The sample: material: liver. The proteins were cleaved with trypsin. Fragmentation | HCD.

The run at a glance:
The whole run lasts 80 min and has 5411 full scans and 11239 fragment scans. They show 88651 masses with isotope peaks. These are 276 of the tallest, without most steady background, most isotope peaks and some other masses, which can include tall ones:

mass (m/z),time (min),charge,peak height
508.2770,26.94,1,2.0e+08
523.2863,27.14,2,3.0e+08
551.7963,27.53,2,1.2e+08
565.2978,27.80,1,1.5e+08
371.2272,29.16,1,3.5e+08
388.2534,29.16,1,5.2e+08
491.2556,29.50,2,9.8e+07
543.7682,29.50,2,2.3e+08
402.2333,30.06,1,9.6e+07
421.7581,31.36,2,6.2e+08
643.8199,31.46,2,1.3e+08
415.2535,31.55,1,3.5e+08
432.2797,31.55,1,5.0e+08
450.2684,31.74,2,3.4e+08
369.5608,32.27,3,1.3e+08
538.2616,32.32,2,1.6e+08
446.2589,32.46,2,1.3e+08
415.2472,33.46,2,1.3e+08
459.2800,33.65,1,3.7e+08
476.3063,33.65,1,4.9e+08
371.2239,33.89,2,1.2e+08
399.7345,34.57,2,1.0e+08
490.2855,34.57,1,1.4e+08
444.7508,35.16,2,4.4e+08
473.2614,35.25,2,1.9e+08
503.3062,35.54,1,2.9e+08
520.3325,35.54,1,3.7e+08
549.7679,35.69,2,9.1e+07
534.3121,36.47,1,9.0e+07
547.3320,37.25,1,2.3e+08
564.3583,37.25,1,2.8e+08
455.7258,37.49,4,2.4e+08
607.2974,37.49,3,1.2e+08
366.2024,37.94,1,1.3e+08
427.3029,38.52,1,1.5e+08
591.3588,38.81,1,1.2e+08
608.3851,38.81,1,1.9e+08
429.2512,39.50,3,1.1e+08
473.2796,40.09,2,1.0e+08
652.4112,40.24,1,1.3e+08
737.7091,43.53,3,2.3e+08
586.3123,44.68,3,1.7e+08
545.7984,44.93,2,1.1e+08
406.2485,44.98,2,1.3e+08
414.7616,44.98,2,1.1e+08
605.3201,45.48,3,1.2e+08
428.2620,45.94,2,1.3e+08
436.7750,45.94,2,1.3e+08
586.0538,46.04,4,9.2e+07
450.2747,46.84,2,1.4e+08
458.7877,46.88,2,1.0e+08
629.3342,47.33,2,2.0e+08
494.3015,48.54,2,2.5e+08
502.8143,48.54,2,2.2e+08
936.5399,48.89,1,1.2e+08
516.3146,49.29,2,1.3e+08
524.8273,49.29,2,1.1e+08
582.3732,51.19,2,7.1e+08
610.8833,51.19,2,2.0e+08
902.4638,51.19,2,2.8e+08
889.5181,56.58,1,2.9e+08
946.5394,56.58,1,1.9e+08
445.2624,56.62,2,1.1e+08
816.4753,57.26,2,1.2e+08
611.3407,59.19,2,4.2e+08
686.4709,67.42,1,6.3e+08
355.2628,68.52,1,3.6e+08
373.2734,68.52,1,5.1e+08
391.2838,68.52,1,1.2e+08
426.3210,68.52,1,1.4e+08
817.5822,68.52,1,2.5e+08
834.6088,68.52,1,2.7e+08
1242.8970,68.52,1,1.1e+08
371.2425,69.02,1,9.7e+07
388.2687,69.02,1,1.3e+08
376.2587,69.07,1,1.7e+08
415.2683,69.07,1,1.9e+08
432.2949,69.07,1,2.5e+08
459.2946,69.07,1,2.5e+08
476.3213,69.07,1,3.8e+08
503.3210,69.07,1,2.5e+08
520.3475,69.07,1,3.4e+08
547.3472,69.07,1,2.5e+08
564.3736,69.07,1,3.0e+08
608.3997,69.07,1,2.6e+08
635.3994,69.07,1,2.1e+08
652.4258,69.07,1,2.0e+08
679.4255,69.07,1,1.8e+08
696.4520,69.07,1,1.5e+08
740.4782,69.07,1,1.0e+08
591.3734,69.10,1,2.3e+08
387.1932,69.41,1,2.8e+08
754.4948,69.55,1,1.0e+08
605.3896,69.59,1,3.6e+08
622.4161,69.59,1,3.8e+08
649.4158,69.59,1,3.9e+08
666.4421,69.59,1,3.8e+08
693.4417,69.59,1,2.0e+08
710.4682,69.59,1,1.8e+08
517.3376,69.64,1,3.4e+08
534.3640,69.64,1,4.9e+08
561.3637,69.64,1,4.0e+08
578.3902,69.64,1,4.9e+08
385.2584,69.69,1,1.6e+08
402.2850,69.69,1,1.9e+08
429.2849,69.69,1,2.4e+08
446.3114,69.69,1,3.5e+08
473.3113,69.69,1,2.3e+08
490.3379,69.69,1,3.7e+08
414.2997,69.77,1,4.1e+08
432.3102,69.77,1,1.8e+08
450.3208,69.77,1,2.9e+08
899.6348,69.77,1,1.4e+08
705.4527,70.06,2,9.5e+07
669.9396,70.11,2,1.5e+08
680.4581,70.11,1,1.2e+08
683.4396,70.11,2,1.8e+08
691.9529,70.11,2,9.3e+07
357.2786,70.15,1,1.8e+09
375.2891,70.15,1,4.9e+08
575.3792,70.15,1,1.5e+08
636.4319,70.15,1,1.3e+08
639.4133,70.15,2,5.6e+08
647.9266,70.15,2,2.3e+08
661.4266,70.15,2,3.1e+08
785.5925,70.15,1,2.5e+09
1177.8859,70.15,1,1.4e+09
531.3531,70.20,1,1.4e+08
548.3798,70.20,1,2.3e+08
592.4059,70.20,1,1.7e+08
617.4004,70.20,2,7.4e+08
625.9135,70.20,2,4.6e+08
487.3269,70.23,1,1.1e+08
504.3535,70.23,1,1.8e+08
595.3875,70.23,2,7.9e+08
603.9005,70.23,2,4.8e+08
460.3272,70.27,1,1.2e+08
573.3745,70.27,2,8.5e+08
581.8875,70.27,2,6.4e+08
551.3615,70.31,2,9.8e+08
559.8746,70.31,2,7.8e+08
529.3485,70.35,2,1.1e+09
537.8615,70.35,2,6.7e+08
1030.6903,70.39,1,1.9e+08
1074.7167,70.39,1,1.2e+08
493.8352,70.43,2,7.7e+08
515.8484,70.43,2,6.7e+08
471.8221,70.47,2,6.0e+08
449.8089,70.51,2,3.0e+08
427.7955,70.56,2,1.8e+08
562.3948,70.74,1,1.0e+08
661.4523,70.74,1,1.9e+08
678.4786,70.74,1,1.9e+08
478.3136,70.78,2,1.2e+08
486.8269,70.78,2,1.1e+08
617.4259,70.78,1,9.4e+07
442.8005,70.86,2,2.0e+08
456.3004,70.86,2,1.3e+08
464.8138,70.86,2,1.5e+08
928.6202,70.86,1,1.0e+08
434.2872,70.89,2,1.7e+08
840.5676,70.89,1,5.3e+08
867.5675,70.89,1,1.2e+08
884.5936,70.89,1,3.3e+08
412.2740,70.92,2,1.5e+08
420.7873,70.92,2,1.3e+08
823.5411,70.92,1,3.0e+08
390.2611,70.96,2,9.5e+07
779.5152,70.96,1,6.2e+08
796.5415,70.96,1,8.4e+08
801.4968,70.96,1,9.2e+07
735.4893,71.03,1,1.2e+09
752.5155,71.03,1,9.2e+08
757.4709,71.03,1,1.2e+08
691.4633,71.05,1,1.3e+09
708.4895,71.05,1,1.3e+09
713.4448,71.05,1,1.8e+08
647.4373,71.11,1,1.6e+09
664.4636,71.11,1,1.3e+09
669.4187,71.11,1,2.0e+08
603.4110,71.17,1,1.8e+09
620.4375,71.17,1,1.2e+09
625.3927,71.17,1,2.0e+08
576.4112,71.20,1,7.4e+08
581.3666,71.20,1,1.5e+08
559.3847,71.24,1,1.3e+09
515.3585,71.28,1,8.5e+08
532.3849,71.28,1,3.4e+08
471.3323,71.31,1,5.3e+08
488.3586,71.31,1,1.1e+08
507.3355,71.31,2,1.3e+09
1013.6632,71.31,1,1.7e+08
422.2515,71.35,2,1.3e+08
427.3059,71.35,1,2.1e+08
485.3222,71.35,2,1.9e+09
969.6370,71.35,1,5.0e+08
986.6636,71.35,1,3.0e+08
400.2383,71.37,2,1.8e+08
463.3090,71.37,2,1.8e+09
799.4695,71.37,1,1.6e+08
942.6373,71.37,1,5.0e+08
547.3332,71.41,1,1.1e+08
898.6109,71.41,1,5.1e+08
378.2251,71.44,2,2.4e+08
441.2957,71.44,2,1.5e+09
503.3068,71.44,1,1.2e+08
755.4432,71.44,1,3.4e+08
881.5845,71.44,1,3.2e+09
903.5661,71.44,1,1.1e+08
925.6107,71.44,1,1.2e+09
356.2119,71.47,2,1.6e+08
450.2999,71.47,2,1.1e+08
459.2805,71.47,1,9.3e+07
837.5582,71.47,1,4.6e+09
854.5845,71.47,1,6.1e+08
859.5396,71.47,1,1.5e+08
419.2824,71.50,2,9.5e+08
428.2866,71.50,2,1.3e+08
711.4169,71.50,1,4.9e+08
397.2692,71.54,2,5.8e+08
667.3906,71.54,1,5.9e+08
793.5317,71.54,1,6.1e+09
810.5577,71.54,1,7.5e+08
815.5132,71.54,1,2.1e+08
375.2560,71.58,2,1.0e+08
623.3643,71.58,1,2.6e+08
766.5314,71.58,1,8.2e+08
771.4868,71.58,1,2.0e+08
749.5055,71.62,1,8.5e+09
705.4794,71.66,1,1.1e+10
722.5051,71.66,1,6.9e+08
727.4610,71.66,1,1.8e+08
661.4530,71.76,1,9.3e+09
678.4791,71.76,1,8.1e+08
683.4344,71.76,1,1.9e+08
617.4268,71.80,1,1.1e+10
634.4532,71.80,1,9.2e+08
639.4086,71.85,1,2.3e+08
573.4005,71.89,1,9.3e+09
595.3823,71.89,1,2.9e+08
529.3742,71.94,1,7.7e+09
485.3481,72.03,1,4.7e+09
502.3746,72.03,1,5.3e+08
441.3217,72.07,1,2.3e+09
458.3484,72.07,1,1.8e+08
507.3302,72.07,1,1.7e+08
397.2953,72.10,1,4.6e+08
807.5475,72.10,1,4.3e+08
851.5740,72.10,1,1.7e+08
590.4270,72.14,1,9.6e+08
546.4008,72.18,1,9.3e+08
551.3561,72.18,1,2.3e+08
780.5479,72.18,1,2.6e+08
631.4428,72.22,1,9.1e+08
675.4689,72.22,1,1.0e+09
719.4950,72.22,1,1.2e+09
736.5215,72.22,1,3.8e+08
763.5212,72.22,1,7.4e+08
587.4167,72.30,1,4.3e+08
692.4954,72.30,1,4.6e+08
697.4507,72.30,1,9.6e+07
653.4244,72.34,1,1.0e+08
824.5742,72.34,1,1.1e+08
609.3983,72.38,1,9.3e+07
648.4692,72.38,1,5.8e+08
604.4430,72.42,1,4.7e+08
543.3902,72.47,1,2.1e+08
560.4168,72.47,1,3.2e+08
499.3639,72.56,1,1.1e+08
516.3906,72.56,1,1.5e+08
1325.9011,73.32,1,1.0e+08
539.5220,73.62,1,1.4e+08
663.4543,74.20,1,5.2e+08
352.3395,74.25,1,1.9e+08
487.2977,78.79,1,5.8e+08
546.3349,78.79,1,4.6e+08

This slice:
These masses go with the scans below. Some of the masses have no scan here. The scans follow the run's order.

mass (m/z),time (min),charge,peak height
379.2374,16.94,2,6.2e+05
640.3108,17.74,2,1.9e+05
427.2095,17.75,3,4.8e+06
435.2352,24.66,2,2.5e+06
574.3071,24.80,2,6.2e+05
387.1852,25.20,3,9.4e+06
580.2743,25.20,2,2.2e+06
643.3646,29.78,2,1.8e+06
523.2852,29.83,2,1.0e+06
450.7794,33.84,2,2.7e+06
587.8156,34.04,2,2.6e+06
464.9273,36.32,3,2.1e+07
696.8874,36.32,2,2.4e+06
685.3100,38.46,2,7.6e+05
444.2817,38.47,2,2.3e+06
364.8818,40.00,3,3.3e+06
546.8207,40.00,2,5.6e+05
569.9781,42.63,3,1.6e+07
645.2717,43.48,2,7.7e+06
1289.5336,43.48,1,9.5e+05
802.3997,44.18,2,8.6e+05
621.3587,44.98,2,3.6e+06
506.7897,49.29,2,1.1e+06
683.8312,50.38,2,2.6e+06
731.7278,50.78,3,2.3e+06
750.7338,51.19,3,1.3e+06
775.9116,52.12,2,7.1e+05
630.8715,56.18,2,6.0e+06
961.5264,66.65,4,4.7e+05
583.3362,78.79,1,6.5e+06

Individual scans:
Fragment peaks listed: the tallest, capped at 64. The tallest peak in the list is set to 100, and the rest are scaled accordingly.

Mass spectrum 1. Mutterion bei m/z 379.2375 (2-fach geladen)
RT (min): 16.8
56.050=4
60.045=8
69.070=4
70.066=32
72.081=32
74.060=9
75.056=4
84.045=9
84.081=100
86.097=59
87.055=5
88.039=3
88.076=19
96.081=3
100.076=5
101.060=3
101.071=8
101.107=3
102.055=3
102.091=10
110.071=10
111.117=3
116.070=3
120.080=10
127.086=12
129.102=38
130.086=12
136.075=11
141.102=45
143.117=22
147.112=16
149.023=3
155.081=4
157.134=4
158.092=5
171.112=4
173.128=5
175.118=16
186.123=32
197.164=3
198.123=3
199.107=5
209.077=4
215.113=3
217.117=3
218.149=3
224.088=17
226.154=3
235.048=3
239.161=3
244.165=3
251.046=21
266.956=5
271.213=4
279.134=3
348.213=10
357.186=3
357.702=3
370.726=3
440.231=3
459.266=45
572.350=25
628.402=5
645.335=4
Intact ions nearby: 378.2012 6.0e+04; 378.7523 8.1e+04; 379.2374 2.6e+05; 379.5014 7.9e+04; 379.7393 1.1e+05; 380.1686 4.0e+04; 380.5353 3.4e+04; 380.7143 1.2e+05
Interpreted peaks:
| m/z | ion |
|---|---|
| 72.08 | imm(V) |
| 84.08 | imm(K-NH3) |
| 86.10 | imm(L/I) |
| 101.11 | imm(K) |
| 158.09 | y1-NH3 |
| 175.12 | y1 |
| 186.12 | b1 |
| 215.11 | y2-NH3 |
| 271.21 | a2 |
| 370.73 | p-NH3++ |
| 459.27 | y5 |
| 572.35 | y6 |
Peptide matches: {"[+57.0215]-KIGAVGR": 0.60, "KGLLGNR": 0.10, "K[+57.0215]IGAVGR": 0.10}

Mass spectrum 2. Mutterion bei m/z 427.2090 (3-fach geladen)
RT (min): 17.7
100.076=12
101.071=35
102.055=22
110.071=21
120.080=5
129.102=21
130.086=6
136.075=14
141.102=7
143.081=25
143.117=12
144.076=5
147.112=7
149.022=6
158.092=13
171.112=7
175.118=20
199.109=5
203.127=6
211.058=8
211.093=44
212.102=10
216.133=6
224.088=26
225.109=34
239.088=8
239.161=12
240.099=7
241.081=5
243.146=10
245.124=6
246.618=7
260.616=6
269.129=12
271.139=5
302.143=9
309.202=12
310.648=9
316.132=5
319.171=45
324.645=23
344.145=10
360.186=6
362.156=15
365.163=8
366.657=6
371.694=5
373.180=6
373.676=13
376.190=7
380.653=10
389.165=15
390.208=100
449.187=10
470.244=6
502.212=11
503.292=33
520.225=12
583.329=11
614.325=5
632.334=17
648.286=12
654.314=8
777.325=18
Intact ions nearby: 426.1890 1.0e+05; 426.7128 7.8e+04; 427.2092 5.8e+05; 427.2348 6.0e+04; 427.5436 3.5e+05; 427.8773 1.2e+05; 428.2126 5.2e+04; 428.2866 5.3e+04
Interpreted peaks:
| m/z | ion |
|---|---|
| 101.07 | imm(Q) |
| 102.06 | imm(E) |
| 110.07 | imm(H) |
| 158.09 | y1-NH3 |
| 175.12 | y1 |
| 243.15 | y5-H2O++ |
| 245.12 | y2-NH3 |
| 260.62 | b5++ |
| 302.14 | y3-NH3 |
| 316.13 | b6-NH3++ |
| 319.17 | y3 |
| 324.65 | b6++ |
| 344.15 | b3-H2O |
| 362.16 | b3 |
| 371.69 | y7-H2O++ |
| 373.18 | y4-NH3 |
| 380.65 | b7-NH3++ |
| 389.17 | b7++ |
| 390.21 | y4 |
| 449.19 | b4 |
| 502.21 | b5-H2O |
| 503.29 | y5 |
| 520.23 | b5 |
| 614.33 | y6-H2O |
| 632.33 | y6 |
| 648.29 | b6 |
| 777.33 | b7 |
Peptide matches: {"SHHSAQELAGSR": 0.99}

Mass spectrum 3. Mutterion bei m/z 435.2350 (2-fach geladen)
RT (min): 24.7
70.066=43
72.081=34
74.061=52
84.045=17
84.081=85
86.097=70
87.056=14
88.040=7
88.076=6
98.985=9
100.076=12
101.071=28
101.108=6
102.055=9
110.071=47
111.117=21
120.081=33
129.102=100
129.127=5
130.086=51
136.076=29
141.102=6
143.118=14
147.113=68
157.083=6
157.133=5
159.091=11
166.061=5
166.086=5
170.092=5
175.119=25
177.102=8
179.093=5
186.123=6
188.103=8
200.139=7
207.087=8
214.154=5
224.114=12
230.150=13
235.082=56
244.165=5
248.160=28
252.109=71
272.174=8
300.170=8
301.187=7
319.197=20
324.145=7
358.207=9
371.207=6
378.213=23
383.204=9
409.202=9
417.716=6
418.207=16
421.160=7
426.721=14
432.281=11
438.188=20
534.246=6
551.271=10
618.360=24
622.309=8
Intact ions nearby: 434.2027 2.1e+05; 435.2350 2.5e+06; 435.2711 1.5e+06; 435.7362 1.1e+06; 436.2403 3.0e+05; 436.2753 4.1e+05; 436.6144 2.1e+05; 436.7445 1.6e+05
Interpreted peaks:
| m/z | ion |
|---|---|
| 74.06 | imm(T) |
| 84.08 | imm(K-NH3) |
| 86.10 | imm(L/I) |
| 87.06 | a1 |
| 101.11 | imm(K) |
| 110.07 | imm(H) |
| 129.10 | y1-H2O |
| 130.09 | y1-NH3 |
| 147.11 | y1 |
| 159.09 | imm(W) |
| 224.11 | a2 |
| 230.15 | y2-H2O |
| 235.08 | b2-NH3 |
| 248.16 | y2 |
| 252.11 | b2 |
| 272.17 | internal WL-CO |
| 300.17 | internal WL |
| 301.19 | y3-H2O |
| 319.20 | y3 |
| 324.15 | internal HW |
| 371.21 | internal WLA |
| 378.21 | y6++ |
| 421.16 | b3-NH3 |
| 426.72 | p-NH3++ |
| 432.28 | y4 |
| 438.19 | b3 |
| 534.25 | b4-NH3 |
| 551.27 | b4 |
| 618.36 | y5 |
| 622.31 | b5 |
Peptide matches: {"NHWLATK": 0.99}

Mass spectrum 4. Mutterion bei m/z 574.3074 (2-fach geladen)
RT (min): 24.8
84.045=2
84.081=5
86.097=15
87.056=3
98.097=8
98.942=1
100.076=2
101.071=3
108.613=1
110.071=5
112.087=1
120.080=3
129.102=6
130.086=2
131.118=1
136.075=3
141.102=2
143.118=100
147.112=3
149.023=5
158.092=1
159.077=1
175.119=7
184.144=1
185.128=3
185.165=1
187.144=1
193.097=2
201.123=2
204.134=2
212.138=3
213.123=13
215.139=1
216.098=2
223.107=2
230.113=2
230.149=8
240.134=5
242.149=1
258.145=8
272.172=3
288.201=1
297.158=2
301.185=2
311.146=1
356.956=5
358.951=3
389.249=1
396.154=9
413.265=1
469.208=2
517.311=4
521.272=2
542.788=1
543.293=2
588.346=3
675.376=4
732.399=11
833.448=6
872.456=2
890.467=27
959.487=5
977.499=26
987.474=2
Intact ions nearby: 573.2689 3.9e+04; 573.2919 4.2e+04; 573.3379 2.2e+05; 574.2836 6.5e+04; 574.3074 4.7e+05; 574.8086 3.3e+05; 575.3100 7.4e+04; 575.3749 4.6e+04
Interpreted peaks:
| m/z | ion |
|---|---|
| 86.10 | imm(L/I) |
| 112.09 | imm(R-NH3) |
| 143.12 | a1 |
| 158.09 | y1-NH3 |
| 159.08 | internal GT |
| 175.12 | y1 |
| 187.14 | internal TI-CO |
| 215.14 | internal TI |
| 216.10 | internal GTG |
| 230.11 | internal GAT |
| 230.15 | a2 |
| 240.13 | b2-H2O |
| 258.15 | b2 |
| 288.20 | y2 |
| 297.16 | b3-H2O |
| 389.25 | y3 |
| 517.31 | y5 |
| 588.35 | y6 |
| 675.38 | y7 |
| 732.40 | y8 |
| 833.45 | y9 |
| 872.46 | y10-H2O |
| 890.47 | y10 |
| 959.49 | y11-H2O |
| 977.50 | y11 |
Peptide matches: {"[+57.0215]-LSGTGSAGATIR": 0.85}

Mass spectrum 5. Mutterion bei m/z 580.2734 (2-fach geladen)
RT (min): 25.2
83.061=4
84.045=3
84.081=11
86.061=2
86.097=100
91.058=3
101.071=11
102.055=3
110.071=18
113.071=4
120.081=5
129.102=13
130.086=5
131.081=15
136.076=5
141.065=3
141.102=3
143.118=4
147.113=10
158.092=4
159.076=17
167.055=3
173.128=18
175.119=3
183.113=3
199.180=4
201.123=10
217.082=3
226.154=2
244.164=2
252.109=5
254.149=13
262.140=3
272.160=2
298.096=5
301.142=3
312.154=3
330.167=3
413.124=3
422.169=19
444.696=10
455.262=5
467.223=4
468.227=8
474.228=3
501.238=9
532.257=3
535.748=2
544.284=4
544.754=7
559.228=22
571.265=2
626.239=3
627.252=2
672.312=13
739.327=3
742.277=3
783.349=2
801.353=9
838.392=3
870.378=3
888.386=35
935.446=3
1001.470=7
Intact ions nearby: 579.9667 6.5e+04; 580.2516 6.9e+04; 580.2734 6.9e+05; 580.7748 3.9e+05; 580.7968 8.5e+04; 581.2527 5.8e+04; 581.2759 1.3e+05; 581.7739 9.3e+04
Interpreted peaks:
| m/z | ion |
|---|---|
| 84.05 | imm(E-H2O) |
| 84.08 | imm(K-NH3) |
| 86.10 | imm(L/I) |
| 102.06 | imm(E) |
| 110.07 | imm(H) |
| 129.10 | y1-H2O |
| 130.09 | y1-NH3 |
| 131.08 | a2 |
| 141.07 | b2-H2O |
| 147.11 | y1 |
| 159.08 | b2 |
| 173.13 | internal SL-CO |
| 183.11 | internal SL-H2O |
| 201.12 | internal SL |
| 217.08 | internal SE |
| 244.16 | a3 |
| 254.15 | b3-H2O |
| 262.14 | y2 |
| 272.16 | b3 |
| 298.10 | internal HC[+57.0215] |
| 312.15 | internal LSE-H2O |
| 330.17 | internal LSE |
| 413.12 | internal HC[+57.0215]D |
| 422.17 | y3 |
| 444.70 | y7++ |
| 467.22 | internal SELH |
| 501.24 | y8++ |
| 535.75 | y9-H2O++ |
| 544.75 | y9++ |
| 559.23 | y4 |
| 571.27 | p-H2O++ |
| 672.31 | y5 |
| 783.35 | y6-H2O |
| 801.35 | y6 |
| 870.38 | y7-H2O |
| 888.39 | y7 |
| 1001.47 | y8 |
Peptide matches: {"ASLSELHC[+57.0215]DK": 0.99}

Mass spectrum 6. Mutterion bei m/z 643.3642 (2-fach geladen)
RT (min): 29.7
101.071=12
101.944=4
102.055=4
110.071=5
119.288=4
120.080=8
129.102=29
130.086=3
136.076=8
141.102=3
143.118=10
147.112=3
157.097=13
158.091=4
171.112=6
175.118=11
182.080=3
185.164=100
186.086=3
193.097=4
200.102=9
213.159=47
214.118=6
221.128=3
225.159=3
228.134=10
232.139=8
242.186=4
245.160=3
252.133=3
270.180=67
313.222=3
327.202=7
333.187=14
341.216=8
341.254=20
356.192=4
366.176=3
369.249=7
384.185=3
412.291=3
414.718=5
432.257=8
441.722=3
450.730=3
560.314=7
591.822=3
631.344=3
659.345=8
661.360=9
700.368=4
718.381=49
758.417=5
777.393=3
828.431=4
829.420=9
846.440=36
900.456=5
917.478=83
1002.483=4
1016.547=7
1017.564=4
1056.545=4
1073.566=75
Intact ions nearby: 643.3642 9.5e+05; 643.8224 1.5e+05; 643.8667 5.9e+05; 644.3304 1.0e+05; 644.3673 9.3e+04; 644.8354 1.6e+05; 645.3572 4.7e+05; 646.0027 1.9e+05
Interpreted peaks:
| m/z | ion |
|---|---|
| 101.07 | imm(Q) |
| 129.10 | internal GV-CO |
| 143.12 | internal IG-CO |
| 157.10 | internal GV |
| 158.09 | y1-NH3 |
| 171.11 | internal IG |
| 175.12 | y1 |
| 185.16 | a2 |
| 186.09 | internal QG |
| 200.10 | internal AQ |
| 213.16 | b2 |
| 228.13 | internal QV |
| 232.14 | y2 |
| 242.19 | a3 |
| 270.18 | b3 |
| 333.19 | y3 |
| 341.22 | internal IGVA |
| 341.25 | a4 |
| 356.19 | internal GVAQ |
| 369.25 | b4 |
| 414.72 | y8-H2O++ |
| 432.26 | y4 |
| 450.73 | y9-NH3++ |
| 560.31 | y5 |
| 661.36 | y6 |
| 700.37 | y7-H2O |
| 718.38 | y7 |
| 828.43 | y8-H2O |
| 829.42 | y8-NH3 |
| 846.44 | y8 |
| 900.46 | y9-NH3 |
| 917.48 | y9 |
| 1016.55 | y10 |
| 1056.55 | y11-NH3 |
| 1073.57 | y11 |
Peptide matches: {"VIGVAQGTQVTGR": 0.99}

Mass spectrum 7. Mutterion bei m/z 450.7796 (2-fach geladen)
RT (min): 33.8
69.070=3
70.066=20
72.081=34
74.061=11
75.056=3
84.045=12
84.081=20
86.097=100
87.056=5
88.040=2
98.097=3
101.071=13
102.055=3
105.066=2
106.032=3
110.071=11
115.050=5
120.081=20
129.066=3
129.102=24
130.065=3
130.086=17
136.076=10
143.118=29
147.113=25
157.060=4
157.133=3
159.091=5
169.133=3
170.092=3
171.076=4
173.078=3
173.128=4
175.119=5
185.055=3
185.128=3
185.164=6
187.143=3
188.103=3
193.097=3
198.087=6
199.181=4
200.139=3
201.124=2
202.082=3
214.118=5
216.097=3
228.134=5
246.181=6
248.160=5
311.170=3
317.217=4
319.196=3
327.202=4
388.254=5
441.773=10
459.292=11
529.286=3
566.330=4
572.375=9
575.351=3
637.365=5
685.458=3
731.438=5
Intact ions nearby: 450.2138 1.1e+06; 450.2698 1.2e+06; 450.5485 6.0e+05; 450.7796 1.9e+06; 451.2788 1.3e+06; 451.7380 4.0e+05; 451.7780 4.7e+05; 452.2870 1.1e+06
Interpreted peaks:
| m/z | ion |
|---|---|
| 72.08 | imm(V) |
| 84.05 | imm(Q-NH3) |
| 84.08 | imm(K-NH3) |
| 86.10 | imm(L/I) |
| 101.07 | a1 |
| 129.10 | y1-H2O |
| 130.09 | y1-NH3 |
| 147.11 | y1 |
| 157.13 | internal LA-CO |
| 173.13 | internal SI-CO |
| 185.13 | internal LA |
| 188.10 | a2 |
| 198.09 | b2-H2O |
| 201.12 | internal SI |
| 214.12 | internal AAA |
| 216.10 | b2 |
| 246.18 | y2 |
| 311.17 | b3-H2O |
| 317.22 | y3 |
| 327.20 | internal LAAA |
| 388.25 | y4 |
| 441.77 | p-H2O++ |
| 459.29 | y5 |
| 566.33 | b6-H2O |
| 572.38 | y6 |
| 637.37 | b7-H2O |
| 685.46 | y7 |
Peptide matches: {"QSILAAAVK": 0.99}

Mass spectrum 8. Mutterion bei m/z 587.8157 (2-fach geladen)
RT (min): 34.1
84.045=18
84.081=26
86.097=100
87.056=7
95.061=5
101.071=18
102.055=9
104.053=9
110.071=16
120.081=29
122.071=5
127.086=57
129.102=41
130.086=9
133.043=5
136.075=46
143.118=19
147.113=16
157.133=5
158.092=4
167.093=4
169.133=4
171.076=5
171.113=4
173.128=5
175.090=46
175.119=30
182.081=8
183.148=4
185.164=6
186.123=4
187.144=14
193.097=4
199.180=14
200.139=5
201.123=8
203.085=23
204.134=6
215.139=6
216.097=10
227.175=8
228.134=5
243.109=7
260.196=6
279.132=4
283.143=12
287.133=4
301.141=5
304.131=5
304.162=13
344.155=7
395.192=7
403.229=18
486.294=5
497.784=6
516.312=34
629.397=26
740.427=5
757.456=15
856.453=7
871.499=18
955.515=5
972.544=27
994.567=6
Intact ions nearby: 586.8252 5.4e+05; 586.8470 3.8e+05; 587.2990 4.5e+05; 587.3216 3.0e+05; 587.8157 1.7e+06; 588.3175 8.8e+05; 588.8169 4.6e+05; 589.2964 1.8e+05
Interpreted peaks:
| m/z | ion |
|---|---|
| 84.05 | imm(E-H2O) |
| 86.10 | imm(L/I) |
| 87.06 | imm(N) |
| 101.07 | imm(Q) |
| 102.06 | imm(E) |
| 104.05 | imm(M) |
| 158.09 | y1-NH3 |
| 175.09 | a2 |
| 175.12 | y1 |
| 199.18 | internal IL-CO |
| 203.09 | b2 |
| 216.10 | internal TN |
| 227.18 | internal IL |
| 243.11 | internal NQ |
| 287.13 | y2-NH3 |
| 304.13 | b3 |
| 304.16 | y2 |
| 344.16 | internal TNQ |
| 403.23 | y3 |
| 516.31 | y4 |
| 629.40 | y5 |
| 740.43 | y6-NH3 |
| 757.46 | y6 |
| 871.50 | y7 |
| 955.52 | y8-NH3 |
| 972.54 | y8 |
Peptide matches: {"AMTNQILVER": 0.99}

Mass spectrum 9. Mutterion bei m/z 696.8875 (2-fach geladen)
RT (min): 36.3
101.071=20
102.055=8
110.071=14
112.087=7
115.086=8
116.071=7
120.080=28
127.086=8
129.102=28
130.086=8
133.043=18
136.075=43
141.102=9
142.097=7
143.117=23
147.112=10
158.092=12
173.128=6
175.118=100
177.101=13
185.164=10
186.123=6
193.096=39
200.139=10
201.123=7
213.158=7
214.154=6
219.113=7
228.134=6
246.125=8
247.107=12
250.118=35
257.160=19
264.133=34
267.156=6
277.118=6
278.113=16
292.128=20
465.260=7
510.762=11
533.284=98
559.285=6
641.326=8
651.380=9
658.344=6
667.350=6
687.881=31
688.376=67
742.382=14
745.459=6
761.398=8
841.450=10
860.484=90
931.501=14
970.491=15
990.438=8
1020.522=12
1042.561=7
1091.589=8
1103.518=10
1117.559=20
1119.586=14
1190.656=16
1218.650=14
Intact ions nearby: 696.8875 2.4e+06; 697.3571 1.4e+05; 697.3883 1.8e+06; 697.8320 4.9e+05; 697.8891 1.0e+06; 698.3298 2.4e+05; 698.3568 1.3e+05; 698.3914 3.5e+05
Interpreted peaks:
| m/z | ion |
|---|---|
| 101.07 | a1 |
| 112.09 | imm(R-NH3) |
| 133.04 | imm(C(cam)) |
| 136.08 | imm(Y) |
| 158.09 | y1-NH3 |
| 175.12 | y1 |
| 257.16 | y2-NH3 |
| 264.13 | a2 |
| 292.13 | b2 |
| 510.76 | b8++ |
| 533.28 | y4 |
| 687.88 | p-H2O++ |
| 688.38 | p-NH3++ |
| 745.46 | b6 |
| 761.40 | y6 |
| 860.48 | b7 |
| 931.50 | y8 |
| 1020.52 | b8 |
| 1091.59 | a9 |
| 1119.59 | b9 |
| 1190.66 | a10 |
| 1218.65 | b10 |
Peptide matches: {"QYK[+42.0470]GIIDC[+57.0215]VVR": 0.90}

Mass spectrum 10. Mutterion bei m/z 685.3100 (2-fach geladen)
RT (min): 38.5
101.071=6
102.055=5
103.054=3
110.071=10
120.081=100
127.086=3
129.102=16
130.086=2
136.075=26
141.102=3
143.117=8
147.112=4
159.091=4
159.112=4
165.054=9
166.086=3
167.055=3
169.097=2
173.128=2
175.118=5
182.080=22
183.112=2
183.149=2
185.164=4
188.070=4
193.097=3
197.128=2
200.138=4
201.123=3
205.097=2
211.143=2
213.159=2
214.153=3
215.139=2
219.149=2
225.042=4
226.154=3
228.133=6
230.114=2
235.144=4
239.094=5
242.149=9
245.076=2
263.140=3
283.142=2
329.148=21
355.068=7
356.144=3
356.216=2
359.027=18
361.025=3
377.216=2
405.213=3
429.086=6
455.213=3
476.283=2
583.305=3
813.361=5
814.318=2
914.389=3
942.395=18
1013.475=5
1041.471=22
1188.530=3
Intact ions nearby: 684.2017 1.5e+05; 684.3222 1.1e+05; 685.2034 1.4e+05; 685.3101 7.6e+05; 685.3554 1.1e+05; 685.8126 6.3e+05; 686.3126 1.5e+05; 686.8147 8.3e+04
Interpreted peaks:
| m/z | ion |
|---|---|
| 102.06 | imm(E) |
| 120.08 | imm(F) |
| 136.08 | imm(Y) |
| 182.08 | y1 |
| 226.15 | b2 |
| 245.08 | internal DE |
| 329.15 | y2 |
| 356.14 | internal PEE |
| 455.21 | internal PEEV |
| 583.31 | b5 |
| 813.36 | b7 |
| 942.40 | b8 |
| 1013.48 | a9 |
| 1041.47 | b9 |
| 1188.53 | b10 |
Peptide matches: {"KPEEVDDEVFY": 0.99}

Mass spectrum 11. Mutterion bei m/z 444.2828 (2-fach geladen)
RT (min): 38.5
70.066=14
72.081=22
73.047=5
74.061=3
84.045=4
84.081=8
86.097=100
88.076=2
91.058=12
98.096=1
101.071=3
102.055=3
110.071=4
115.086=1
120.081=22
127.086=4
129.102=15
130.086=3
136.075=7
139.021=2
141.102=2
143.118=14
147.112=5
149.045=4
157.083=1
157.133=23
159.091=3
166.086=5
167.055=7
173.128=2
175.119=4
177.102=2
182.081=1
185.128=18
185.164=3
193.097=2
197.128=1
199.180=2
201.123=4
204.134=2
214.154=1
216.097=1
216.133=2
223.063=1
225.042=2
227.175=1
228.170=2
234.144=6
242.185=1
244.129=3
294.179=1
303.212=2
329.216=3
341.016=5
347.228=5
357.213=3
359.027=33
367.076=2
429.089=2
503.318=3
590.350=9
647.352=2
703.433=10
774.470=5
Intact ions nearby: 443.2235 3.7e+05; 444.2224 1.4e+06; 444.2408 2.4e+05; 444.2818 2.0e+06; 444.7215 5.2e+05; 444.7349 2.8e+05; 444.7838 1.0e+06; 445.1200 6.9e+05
Interpreted peaks:
| m/z | ion |
|---|---|
| 72.08 | imm(V) |
| 84.08 | imm(K-NH3) |
| 86.10 | imm(L/I) |
| 129.10 | y1-H2O |
| 130.09 | y1-NH3 |
| 147.11 | y1 |
| 157.13 | a2 |
| 173.13 | internal LS-CO |
| 185.13 | b2 |
| 201.12 | internal LS |
| 216.13 | y2-H2O |
| 234.14 | y2 |
| 244.13 | internal SGV |
| 329.22 | y3-H2O |
| 347.23 | y3 |
| 357.21 | internal LSGV |
| 503.32 | y5 |
| 590.35 | y6 |
| 703.43 | y7 |
| 774.47 | y8 |
Peptide matches: {"LALSGVLSK": 0.99}

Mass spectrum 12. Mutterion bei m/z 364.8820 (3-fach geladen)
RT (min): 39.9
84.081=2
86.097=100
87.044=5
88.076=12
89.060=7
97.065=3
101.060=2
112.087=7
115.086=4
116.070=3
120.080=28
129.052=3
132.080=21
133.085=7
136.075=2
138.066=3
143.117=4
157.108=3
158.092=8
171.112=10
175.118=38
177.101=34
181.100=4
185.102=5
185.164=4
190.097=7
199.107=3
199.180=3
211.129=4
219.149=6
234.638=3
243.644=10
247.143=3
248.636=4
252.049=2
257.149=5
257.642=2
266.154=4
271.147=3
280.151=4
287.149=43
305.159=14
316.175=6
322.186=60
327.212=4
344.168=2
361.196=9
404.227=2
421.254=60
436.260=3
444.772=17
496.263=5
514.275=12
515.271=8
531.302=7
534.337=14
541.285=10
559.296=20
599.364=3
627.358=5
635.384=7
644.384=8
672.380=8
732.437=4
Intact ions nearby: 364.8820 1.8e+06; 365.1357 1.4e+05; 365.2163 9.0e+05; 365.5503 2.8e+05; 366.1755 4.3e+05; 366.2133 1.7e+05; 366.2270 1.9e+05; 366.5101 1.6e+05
Interpreted peaks:
| m/z | ion |
|---|---|
| 86.10 | imm(L/I) |
| 112.09 | imm(R-NH3) |
| 120.08 | imm(F) |
| 157.11 | y1-H2O |
| 158.09 | y1-NH3 |
| 171.11 | internal PT-CO |
| 175.12 | y1 |
| 177.10 | a1 |
| 181.10 | b2++ |
| 199.11 | internal PT |
| 211.13 | y3++ |
| 219.15 | internal VF-CO |
| 247.14 | internal VF |
| 271.15 | b4-H2O++ |
| 280.15 | b4++ |
| 305.16 | y2-NH3 |
| 322.19 | y2 |
| 344.17 | b2-NH3 |
| 361.20 | b2 |
| 404.23 | y3-NH3 |
| 421.25 | y3 |
| 436.26 | y7-NH3++ |
| 444.77 | y7++ |
| 531.30 | a4 |
| 534.34 | y4 |
| 541.29 | b4-H2O |
| 559.30 | b4 |
| 635.38 | y5 |
| 644.38 | a5 |
| 672.38 | b5 |
| 732.44 | y6 |
Peptide matches: {"[+57.0215]-FRPTLVFR": 0.90}

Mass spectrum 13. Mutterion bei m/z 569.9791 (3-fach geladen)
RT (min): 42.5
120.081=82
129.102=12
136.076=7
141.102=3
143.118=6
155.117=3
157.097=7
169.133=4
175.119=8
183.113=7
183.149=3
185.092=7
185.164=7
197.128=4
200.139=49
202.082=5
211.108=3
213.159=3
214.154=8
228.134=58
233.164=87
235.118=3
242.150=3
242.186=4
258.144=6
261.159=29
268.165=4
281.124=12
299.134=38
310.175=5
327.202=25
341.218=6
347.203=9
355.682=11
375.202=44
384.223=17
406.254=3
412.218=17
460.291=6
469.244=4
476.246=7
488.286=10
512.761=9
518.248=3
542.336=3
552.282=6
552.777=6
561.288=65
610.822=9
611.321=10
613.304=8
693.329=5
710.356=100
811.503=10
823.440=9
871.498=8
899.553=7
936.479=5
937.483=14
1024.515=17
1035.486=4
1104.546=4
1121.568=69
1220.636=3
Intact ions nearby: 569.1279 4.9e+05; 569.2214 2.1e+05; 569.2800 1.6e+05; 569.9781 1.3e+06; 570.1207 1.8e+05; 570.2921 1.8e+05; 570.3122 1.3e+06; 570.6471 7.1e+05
Interpreted peaks:
| m/z | ion |
|---|---|
| 120.08 | imm(F) |
| 157.10 | internal PS-CO |
| 169.13 | internal VP-CO |
| 175.12 | y1 |
| 185.09 | internal PS |
| 185.16 | internal LV-CO |
| 197.13 | internal VP |
| 200.14 | internal IN-CO |
| 202.08 | internal SN |
| 213.16 | internal LV |
| 228.13 | internal IN |
| 233.16 | a2 |
| 235.12 | internal PH |
| 261.16 | b2 |
| 281.12 | internal PSN-H2O |
| 299.13 | internal PSN |
| 327.20 | internal NLV |
| 341.22 | internal INL |
| 347.20 | y3 |
| 355.68 | y6++ |
| 375.20 | b3 |
| 412.22 | internal PSNL |
| 460.29 | a4 |
| 469.24 | y8++ |
| 476.25 | y4 |
| 488.29 | b4 |
| 512.76 | y9++ |
| 552.28 | y10-H2O++ |
| 552.78 | y10-NH3++ |
| 561.29 | y10++ |
| 610.82 | y11++ |
| 611.32 | y11++ iso1 |
| 613.30 | y5 |
| 693.33 | y6-NH3 |
| 710.36 | y6 |
| 823.44 | y7 |
| 937.48 | y8 |
| 1024.52 | y9 |
| 1104.55 | y10-NH3 |
| 1121.57 | y10 |
| 1220.64 | y11 |
Peptide matches: {"FINLVPSNLPHEATR": 0.99}

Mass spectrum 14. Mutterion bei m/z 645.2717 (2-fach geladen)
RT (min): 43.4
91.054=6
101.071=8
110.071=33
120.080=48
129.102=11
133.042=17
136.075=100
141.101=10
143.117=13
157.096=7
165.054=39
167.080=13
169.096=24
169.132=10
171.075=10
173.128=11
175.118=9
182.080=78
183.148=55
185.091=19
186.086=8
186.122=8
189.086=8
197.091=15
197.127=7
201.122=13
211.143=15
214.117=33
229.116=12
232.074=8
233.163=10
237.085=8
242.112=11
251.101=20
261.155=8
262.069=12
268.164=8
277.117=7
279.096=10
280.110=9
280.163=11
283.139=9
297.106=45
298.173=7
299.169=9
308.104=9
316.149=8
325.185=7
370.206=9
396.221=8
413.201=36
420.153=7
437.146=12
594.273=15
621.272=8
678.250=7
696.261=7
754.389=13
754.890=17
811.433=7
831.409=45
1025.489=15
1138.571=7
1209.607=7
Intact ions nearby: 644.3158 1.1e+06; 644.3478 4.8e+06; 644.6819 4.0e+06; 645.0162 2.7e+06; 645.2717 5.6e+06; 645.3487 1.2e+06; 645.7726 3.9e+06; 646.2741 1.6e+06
Interpreted peaks:
| m/z | ion |
|---|---|
| 120.08 | imm(F) |
| 133.04 | imm(C(cam)) |
| 136.08 | imm(Y) |
| 171.08 | b2-H2O |
| 182.08 | y1 |
| 189.09 | b2 |
| 242.11 | b3-H2O |
| 279.10 | y2-H2O |
| 280.16 | internal PSL-H2O |
| 297.11 | y2 |
| 298.17 | internal PSL |
| 316.15 | internal SLD |
| 413.20 | internal PSLD |
| 420.15 | b4 |
| 437.15 | internal C[+57.0215]FE |
| 594.27 | y5 |
| 678.25 | b6-H2O |
| 696.26 | b6 |
Peptide matches: {"TSAC[+57.0215]FEPSLDY": 0.99}

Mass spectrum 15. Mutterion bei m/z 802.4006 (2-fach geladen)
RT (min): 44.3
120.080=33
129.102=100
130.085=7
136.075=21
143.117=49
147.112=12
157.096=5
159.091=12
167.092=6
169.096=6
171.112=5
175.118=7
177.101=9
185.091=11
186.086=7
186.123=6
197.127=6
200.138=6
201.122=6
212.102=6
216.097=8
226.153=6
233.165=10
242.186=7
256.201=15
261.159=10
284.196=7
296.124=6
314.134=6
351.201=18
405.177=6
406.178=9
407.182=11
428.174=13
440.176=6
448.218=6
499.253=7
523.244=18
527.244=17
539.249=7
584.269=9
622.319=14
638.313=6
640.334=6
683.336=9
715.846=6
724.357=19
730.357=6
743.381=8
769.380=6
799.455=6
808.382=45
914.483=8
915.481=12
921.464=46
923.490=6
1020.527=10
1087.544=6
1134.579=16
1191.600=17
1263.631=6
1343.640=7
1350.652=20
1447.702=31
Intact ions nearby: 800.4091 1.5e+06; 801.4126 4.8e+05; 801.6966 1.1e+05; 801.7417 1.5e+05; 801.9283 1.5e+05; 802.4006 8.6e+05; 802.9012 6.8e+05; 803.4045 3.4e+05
Interpreted peaks:
| m/z | ion |
|---|---|
| 120.08 | imm(F) |
| 129.10 | a1 |
| 130.09 | y1-NH3 |
| 143.12 | internal LG-CO |
| 147.11 | y1 |
| 157.10 | b1 |
| 171.11 | internal LG |
| 185.09 | internal PS |
| 226.15 | a2 |
| 296.12 | internal PSE-H2O |
| 314.13 | internal PSE |
| 351.20 | y3 |
| 428.17 | internal PSEN |
| 448.22 | y4-H2O |
| 523.24 | y5 |
| 527.24 | internal PSENV |
| 584.27 | b5 |
| 622.32 | y6 |
| 683.34 | b6 |
| 715.85 | y14-NH3++ |
| 724.36 | y14++ |
| 808.38 | y8 |
| 921.46 | y9 |
| 1020.53 | y10 |
| 1134.58 | y11 |
| 1263.63 | y12 |
| 1350.65 | y13 |
| 1447.70 | y14 |
Peptide matches: {"[+57.0215]-VPSENVLGEVGDGFK": 0.90}

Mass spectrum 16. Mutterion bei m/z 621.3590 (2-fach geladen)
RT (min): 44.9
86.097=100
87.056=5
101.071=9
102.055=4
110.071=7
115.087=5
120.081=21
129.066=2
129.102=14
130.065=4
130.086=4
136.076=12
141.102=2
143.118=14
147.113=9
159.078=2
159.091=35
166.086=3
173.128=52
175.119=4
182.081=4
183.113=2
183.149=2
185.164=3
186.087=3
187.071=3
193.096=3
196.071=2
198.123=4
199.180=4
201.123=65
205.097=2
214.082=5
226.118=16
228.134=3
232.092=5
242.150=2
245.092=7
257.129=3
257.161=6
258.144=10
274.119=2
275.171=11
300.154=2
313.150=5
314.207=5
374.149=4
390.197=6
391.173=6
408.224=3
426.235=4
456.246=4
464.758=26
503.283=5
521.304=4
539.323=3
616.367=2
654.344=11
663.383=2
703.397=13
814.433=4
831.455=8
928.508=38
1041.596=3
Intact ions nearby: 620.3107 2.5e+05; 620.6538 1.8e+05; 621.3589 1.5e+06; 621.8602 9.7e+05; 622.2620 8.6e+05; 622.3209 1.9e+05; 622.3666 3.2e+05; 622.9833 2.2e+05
Interpreted peaks:
| m/z | ion |
|---|---|
| 86.10 | imm(L/I) |
| 101.07 | imm(Q) |
| 129.10 | y1-H2O |
| 130.09 | y1-NH3 |
| 147.11 | y1 |
| 173.13 | a2 |
| 183.11 | b2-H2O |
| 198.12 | internal PQ-CO |
| 201.12 | b2 |
| 226.12 | internal PQ |
| 257.16 | y2-H2O |
| 258.14 | y2-NH3 |
| 275.17 | y2 |
| 313.15 | internal PQS |
| 314.21 | b3 |
| 390.20 | y3 |
| 426.24 | internal LPQS |
| 456.25 | y8-NH3++ |
| 464.76 | y8++ |
| 503.28 | y4 |
| 521.30 | y9++ |
| 539.32 | b5 |
| 616.37 | y5 |
| 654.34 | internal PQSLLD |
| 703.40 | y6 |
| 814.43 | y7-NH3 |
| 831.46 | y7 |
| 928.51 | y8 |
| 1041.60 | y9 |
Peptide matches: {"SLLPQSLLDQK": 0.99}

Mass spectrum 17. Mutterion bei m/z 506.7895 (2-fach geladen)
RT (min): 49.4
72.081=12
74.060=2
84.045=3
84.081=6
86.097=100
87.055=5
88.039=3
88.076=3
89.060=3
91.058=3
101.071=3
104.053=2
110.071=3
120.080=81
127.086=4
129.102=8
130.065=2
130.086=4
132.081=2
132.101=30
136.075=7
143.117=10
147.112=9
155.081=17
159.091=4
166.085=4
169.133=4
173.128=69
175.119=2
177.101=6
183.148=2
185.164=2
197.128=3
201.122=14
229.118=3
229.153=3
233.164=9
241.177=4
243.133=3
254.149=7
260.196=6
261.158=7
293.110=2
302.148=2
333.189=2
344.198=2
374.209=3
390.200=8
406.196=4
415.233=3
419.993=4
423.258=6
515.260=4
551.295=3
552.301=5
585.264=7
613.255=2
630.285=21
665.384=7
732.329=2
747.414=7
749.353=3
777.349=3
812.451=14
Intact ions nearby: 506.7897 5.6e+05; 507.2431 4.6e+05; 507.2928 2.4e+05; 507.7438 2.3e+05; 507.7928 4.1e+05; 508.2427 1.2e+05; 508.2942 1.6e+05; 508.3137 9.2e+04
Interpreted peaks:
| m/z | ion |
|---|---|
| 84.05 | imm(E-H2O) |
| 84.08 | imm(K-NH3) |
| 86.10 | imm(L/I) |
| 120.08 | imm(F) |
| 129.10 | y1-H2O |
| 130.09 | y1-NH3 |
| 136.08 | imm(Y) |
| 147.11 | y1 |
| 173.13 | a2 |
| 201.12 | b2 |
| 233.16 | internal LF-CO |
| 243.13 | internal LE |
| 260.20 | y2 |
| 261.16 | internal LF |
| 293.11 | internal EY |
| 390.20 | internal FLE |
| 406.20 | internal LEY |
| 423.26 | y3 |
| 552.30 | y4 |
| 665.38 | y5 |
| 812.45 | y6 |
Peptide matches: {"SLFLEYLK": 0.90}

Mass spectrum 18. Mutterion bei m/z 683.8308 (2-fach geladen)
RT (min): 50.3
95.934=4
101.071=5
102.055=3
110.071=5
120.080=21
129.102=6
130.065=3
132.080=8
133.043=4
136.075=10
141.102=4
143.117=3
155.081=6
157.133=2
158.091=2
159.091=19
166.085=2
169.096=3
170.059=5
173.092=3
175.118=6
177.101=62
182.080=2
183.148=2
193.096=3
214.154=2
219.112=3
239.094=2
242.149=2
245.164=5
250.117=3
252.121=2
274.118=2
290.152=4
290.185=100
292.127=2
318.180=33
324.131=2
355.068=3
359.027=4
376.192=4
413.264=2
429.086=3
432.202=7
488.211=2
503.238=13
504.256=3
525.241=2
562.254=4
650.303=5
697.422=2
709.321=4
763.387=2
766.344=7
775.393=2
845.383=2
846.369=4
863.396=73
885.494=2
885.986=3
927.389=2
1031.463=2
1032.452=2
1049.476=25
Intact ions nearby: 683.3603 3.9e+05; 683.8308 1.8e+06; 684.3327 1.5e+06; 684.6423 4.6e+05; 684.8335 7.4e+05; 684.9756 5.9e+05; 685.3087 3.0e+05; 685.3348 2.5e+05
Interpreted peaks:
| m/z | ion |
|---|---|
| 102.06 | imm(E) |
| 120.08 | imm(F) |
| 155.08 | internal PG |
| 158.09 | y1-NH3 |
| 159.09 | imm(W) |
| 175.12 | y1 |
| 177.10 | a1 |
| 290.19 | a2 |
| 318.18 | b2 |
| 376.19 | y3 |
| 432.20 | y8++ |
| 488.21 | y4-NH3 |
| 504.26 | b3 |
| 525.24 | y9++ |
| 562.25 | y5 |
| 709.32 | y6 |
| 766.34 | y7 |
| 845.38 | y8-H2O |
| 846.37 | y8-NH3 |
| 863.40 | y8 |
| 1031.46 | y9-H2O |
| 1032.45 | y9-NH3 |
| 1049.48 | y9 |
Peptide matches: {"[+57.0215]-FLWPGFGENSR": 0.65}

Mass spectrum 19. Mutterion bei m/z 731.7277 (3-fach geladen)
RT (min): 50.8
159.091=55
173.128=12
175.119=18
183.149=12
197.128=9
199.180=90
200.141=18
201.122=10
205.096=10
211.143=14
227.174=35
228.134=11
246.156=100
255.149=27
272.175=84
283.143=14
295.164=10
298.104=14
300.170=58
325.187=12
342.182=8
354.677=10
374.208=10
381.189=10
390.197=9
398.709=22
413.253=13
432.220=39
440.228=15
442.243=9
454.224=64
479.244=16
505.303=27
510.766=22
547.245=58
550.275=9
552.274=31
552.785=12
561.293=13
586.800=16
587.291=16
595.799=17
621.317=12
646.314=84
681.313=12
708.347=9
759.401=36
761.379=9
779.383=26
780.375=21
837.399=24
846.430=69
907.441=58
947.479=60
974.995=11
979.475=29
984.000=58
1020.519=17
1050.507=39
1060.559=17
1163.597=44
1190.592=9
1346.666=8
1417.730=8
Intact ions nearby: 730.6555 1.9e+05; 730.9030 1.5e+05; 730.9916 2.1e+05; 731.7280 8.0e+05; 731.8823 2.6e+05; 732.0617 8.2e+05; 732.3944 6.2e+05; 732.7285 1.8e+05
Interpreted peaks:
| m/z | ion |
|---|---|
| 173.13 | internal SL-CO |
| 175.12 | y1 |
| 183.15 | internal IP-CO |
| 199.18 | a2 |
| 201.12 | internal SL |
| 211.14 | internal IP |
| 227.17 | b2 |
| 246.16 | y2 |
| 342.18 | internal PPF |
| 432.22 | y4 |
| 547.25 | y5 |
| 550.28 | internal PPFHA |
| 621.32 | internal PPFHAA |
| 646.31 | y6 |
| 759.40 | y7 |
| 846.43 | y8 |
| 947.48 | y9 |
| 975.00 | y19-H2O++ |
| 984.00 | y19++ |
| 1060.56 | y10 |
| 1417.73 | y14 |
Peptide matches: {"LIPPFHAASAQLTSLVDADAR": 0.99}

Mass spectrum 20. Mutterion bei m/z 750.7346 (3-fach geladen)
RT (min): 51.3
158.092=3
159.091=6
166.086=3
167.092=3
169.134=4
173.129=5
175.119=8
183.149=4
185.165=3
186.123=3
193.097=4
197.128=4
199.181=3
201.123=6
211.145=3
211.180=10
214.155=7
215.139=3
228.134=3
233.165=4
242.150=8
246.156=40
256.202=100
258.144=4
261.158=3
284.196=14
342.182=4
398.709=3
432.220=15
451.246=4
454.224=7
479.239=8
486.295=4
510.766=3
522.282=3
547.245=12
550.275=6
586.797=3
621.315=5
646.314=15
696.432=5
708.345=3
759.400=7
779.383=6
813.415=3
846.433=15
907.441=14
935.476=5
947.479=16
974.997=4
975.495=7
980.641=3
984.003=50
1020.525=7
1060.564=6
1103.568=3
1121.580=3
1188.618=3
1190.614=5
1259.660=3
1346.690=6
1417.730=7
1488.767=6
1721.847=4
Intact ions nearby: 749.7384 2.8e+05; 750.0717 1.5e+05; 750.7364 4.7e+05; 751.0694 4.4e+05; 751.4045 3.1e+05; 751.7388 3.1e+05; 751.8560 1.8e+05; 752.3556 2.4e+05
Compared with scan 19, the neutral mass is about 57.02 Da heavier. The peaks in common include that scan's y5, y6, y7, y8, y9, y10, y14 and y19++. Shifted by that mass: that scan's b2 to 284.20.
Interpreted peaks:
| m/z | ion |
|---|---|
| 158.09 | y1-NH3 |
| 173.13 | internal SL-CO |
| 175.12 | y1 |
| 183.15 | internal IP-CO |
| 197.13 | internal LT-H2O |
| 201.12 | internal SL |
| 211.15 | internal IP |
| 214.16 | internal QL-CO |
| 215.14 | internal LT |
| 242.15 | internal QL |
| 246.16 | y2 |
| 256.20 | a2 |
| 284.20 | b2 |
| 342.18 | internal PPF |
| 432.22 | y4 |
| 479.24 | internal PPFH |
| 547.25 | y5 |
| 550.28 | internal PPFHA |
| 621.32 | internal PPFHAA |
| 646.31 | y6 |
| 759.40 | y7 |
| 813.42 | y16++ |
| 846.43 | y8 |
| 935.48 | y18++ |
| 947.48 | y9 |
| 975.00 | y19-H2O++ |
| 975.50 | y19-NH3++ |
| 984.00 | y19++ |
| 1060.56 | y10 |
| 1188.62 | y11 |
| 1259.66 | y12 |
| 1346.69 | y13 |
| 1417.73 | y14 |
| 1488.77 | y15 |
Peptide matches: {"[+57.0215]-LIPPFHAASAQLTSLVDADAR": 0.70}

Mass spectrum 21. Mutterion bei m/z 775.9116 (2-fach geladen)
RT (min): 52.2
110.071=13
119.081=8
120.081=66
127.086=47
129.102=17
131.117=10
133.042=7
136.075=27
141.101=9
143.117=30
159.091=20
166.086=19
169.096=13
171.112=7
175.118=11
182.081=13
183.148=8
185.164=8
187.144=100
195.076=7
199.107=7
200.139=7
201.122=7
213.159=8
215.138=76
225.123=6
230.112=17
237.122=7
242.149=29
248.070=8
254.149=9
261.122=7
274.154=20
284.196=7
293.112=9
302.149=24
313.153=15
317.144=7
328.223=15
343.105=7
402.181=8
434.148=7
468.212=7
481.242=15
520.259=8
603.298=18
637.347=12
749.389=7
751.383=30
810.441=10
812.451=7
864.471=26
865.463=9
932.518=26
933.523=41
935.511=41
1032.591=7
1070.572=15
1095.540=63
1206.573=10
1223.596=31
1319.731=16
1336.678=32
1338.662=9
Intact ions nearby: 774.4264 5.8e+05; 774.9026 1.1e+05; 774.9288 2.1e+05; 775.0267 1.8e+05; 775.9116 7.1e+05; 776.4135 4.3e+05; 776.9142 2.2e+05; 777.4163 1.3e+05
Interpreted peaks:
| m/z | ion |
|---|---|
| 120.08 | imm(F) |
| 133.04 | imm(C(cam)) |
| 141.10 | internal PA-CO |
| 166.09 | y1 |
| 169.10 | internal PA |
| 187.14 | a2 |
| 215.14 | b2 |
| 242.15 | internal LQ |
| 313.15 | y2 |
| 328.22 | b3 |
| 402.18 | internal LQC[+57.0215] |
| 481.24 | y4 |
| 637.35 | y5 |
| 751.38 | y6 |
| 864.47 | y7 |
| 935.51 | y8 |
| 1070.57 | b9 |
| 1095.54 | y9 |
| 1206.57 | y10-NH3 |
| 1223.60 | y10 |
| 1336.68 | y11 |
Peptide matches: {"TILQC[+57.0215]ALNRPAFF": 0.99}

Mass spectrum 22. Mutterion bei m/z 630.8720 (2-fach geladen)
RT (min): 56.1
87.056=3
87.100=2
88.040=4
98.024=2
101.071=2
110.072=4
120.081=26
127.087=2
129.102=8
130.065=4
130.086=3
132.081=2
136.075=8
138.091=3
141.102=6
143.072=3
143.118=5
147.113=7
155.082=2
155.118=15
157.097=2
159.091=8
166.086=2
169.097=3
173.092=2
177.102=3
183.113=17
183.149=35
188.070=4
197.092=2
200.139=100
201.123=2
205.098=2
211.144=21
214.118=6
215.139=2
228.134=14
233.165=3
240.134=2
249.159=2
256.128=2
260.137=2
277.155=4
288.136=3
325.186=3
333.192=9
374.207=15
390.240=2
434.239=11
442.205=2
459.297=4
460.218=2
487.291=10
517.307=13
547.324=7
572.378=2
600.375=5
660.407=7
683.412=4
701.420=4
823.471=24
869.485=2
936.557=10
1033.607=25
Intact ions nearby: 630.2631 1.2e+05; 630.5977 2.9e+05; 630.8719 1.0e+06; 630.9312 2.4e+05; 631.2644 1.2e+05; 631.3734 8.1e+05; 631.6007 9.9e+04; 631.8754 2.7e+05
Interpreted peaks:
| m/z | ion |
|---|---|
| 87.06 | a1 |
| 129.10 | y1-H2O |
| 130.09 | y1-NH3 |
| 136.08 | imm(Y) |
| 147.11 | y1 |
| 159.09 | imm(W) |
| 183.15 | internal LP-CO |
| 200.14 | a2 |
| 211.14 | internal LP |
| 215.14 | internal LT |
| 228.13 | b2 |
| 249.16 | internal LY-CO |
| 260.14 | internal TW-CO |
| 277.16 | internal LY |
| 288.14 | internal TW |
| 325.19 | b3 |
| 333.19 | y2 |
| 374.21 | internal PLY |
| 390.24 | internal LYL |
| 434.24 | y3 |
| 487.29 | internal LPLY |
| 517.31 | y8++ |
| 547.32 | y4 |
| 600.38 | internal PLYLL |
| 660.41 | y5 |
| 701.42 | internal PLYLLT |
| 823.47 | y6 |
| 936.56 | y7 |
| 1033.61 | y8 |
Peptide matches: {"NLPLYLLTWK": 0.99}

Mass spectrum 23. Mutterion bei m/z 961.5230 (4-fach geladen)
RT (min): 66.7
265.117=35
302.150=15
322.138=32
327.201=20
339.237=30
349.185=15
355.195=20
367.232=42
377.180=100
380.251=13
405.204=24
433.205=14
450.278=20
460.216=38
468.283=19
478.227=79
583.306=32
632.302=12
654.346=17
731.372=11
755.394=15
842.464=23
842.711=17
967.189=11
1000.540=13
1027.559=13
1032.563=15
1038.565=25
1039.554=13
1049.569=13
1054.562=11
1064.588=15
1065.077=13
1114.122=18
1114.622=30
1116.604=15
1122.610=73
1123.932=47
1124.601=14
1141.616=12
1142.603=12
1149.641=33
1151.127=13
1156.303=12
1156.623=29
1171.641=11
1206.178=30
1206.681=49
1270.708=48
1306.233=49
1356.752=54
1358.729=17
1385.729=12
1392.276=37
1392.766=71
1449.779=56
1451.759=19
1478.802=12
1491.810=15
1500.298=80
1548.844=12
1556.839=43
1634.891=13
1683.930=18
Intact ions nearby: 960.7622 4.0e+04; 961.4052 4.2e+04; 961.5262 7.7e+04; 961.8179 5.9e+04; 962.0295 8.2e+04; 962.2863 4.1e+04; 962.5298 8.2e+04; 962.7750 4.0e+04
Interpreted peaks:
| m/z | ion |
|---|---|
| 265.12 | internal YT |
| 322.14 | internal GYT |
| 349.19 | a3 |
| 355.20 | internal TPGV |
| 367.23 | internal PGVL |
| 377.18 | b3 |
| 460.22 | b4-H2O |
| 468.28 | internal PGVLT |
| 478.23 | b4 |
| 583.31 | internal PGVLTD |
| 632.30 | b6 |
| 731.37 | b7 |
| 1000.54 | y27+++ |
| 1027.56 | y9 |
| 1064.59 | y18++ |
| 1114.12 | y19++ |
| 1114.62 | y19++ iso1 |
| 1122.61 | y31+++ |
| 1149.64 | y20++ |
| 1156.30 | y32+++ |
| 1206.18 | y21++ |
| 1206.68 | y21++ iso1 |
| 1270.71 | y22++ |
| 1306.23 | y23++ |
| 1356.75 | y24++ |
| 1392.28 | y25++ |
| 1392.77 | y25++ iso1 |
| 1449.78 | y26++ |
| 1491.81 | y27-NH3++ |
| 1500.30 | y27++ |
| 1556.84 | y28++ |
| 1634.89 | y30++ |
Peptide matches: {"[+57.0215]-VGYTPGVLTDATAELAVSLLLTTC[+57.0215]RRLPEAIEEVK": 0.35}

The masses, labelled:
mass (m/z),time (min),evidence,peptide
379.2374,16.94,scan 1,[+57.0215]-KIGAVGR (uncertain)
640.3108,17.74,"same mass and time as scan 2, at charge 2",SHHSAQELAGSR
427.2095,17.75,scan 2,SHHSAQELAGSR
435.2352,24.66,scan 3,NHWLATK
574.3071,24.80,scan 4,[+57.0215]-LSGTGSAGATIR
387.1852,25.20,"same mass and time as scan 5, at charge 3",ASLSELHC[+57.0215]DK
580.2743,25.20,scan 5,ASLSELHC[+57.0215]DK
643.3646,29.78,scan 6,VIGVAQGTQVTGR
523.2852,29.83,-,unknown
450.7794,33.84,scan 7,QSILAAAVK
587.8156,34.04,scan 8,AMTNQILVER
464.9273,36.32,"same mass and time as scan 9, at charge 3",QYK[+42.0470]GIIDC[+57.0215]VVR
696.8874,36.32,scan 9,QYK[+42.0470]GIIDC[+57.0215]VVR
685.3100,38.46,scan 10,KPEEVDDEVFY
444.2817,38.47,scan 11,LALSGVLSK
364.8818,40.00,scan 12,[+57.0215]-FRPTLVFR
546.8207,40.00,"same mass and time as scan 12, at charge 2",[+57.0215]-FRPTLVFR
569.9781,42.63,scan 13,FINLVPSNLPHEATR
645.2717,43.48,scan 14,TSAC[+57.0215]FEPSLDY
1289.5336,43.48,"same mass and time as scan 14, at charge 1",TSAC[+57.0215]FEPSLDY
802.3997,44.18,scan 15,[+57.0215]-VPSENVLGEVGDGFK
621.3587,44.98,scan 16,SLLPQSLLDQK
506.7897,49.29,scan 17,SLFLEYLK
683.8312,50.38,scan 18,[+57.0215]-FLWPGFGENSR (uncertain)
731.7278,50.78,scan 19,LIPPFHAASAQLTSLVDADAR
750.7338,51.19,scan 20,[+57.0215]-LIPPFHAASAQLTSLVDADAR (uncertain)
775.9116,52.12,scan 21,TILQC[+57.0215]ALNRPAFF
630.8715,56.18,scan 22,NLPLYLLTWK
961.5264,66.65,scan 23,[+57.0215]-VGYTPGVLTDATAELAVSLLLTTC[+57.0215]RRLPEAIEEVK (only a guess)
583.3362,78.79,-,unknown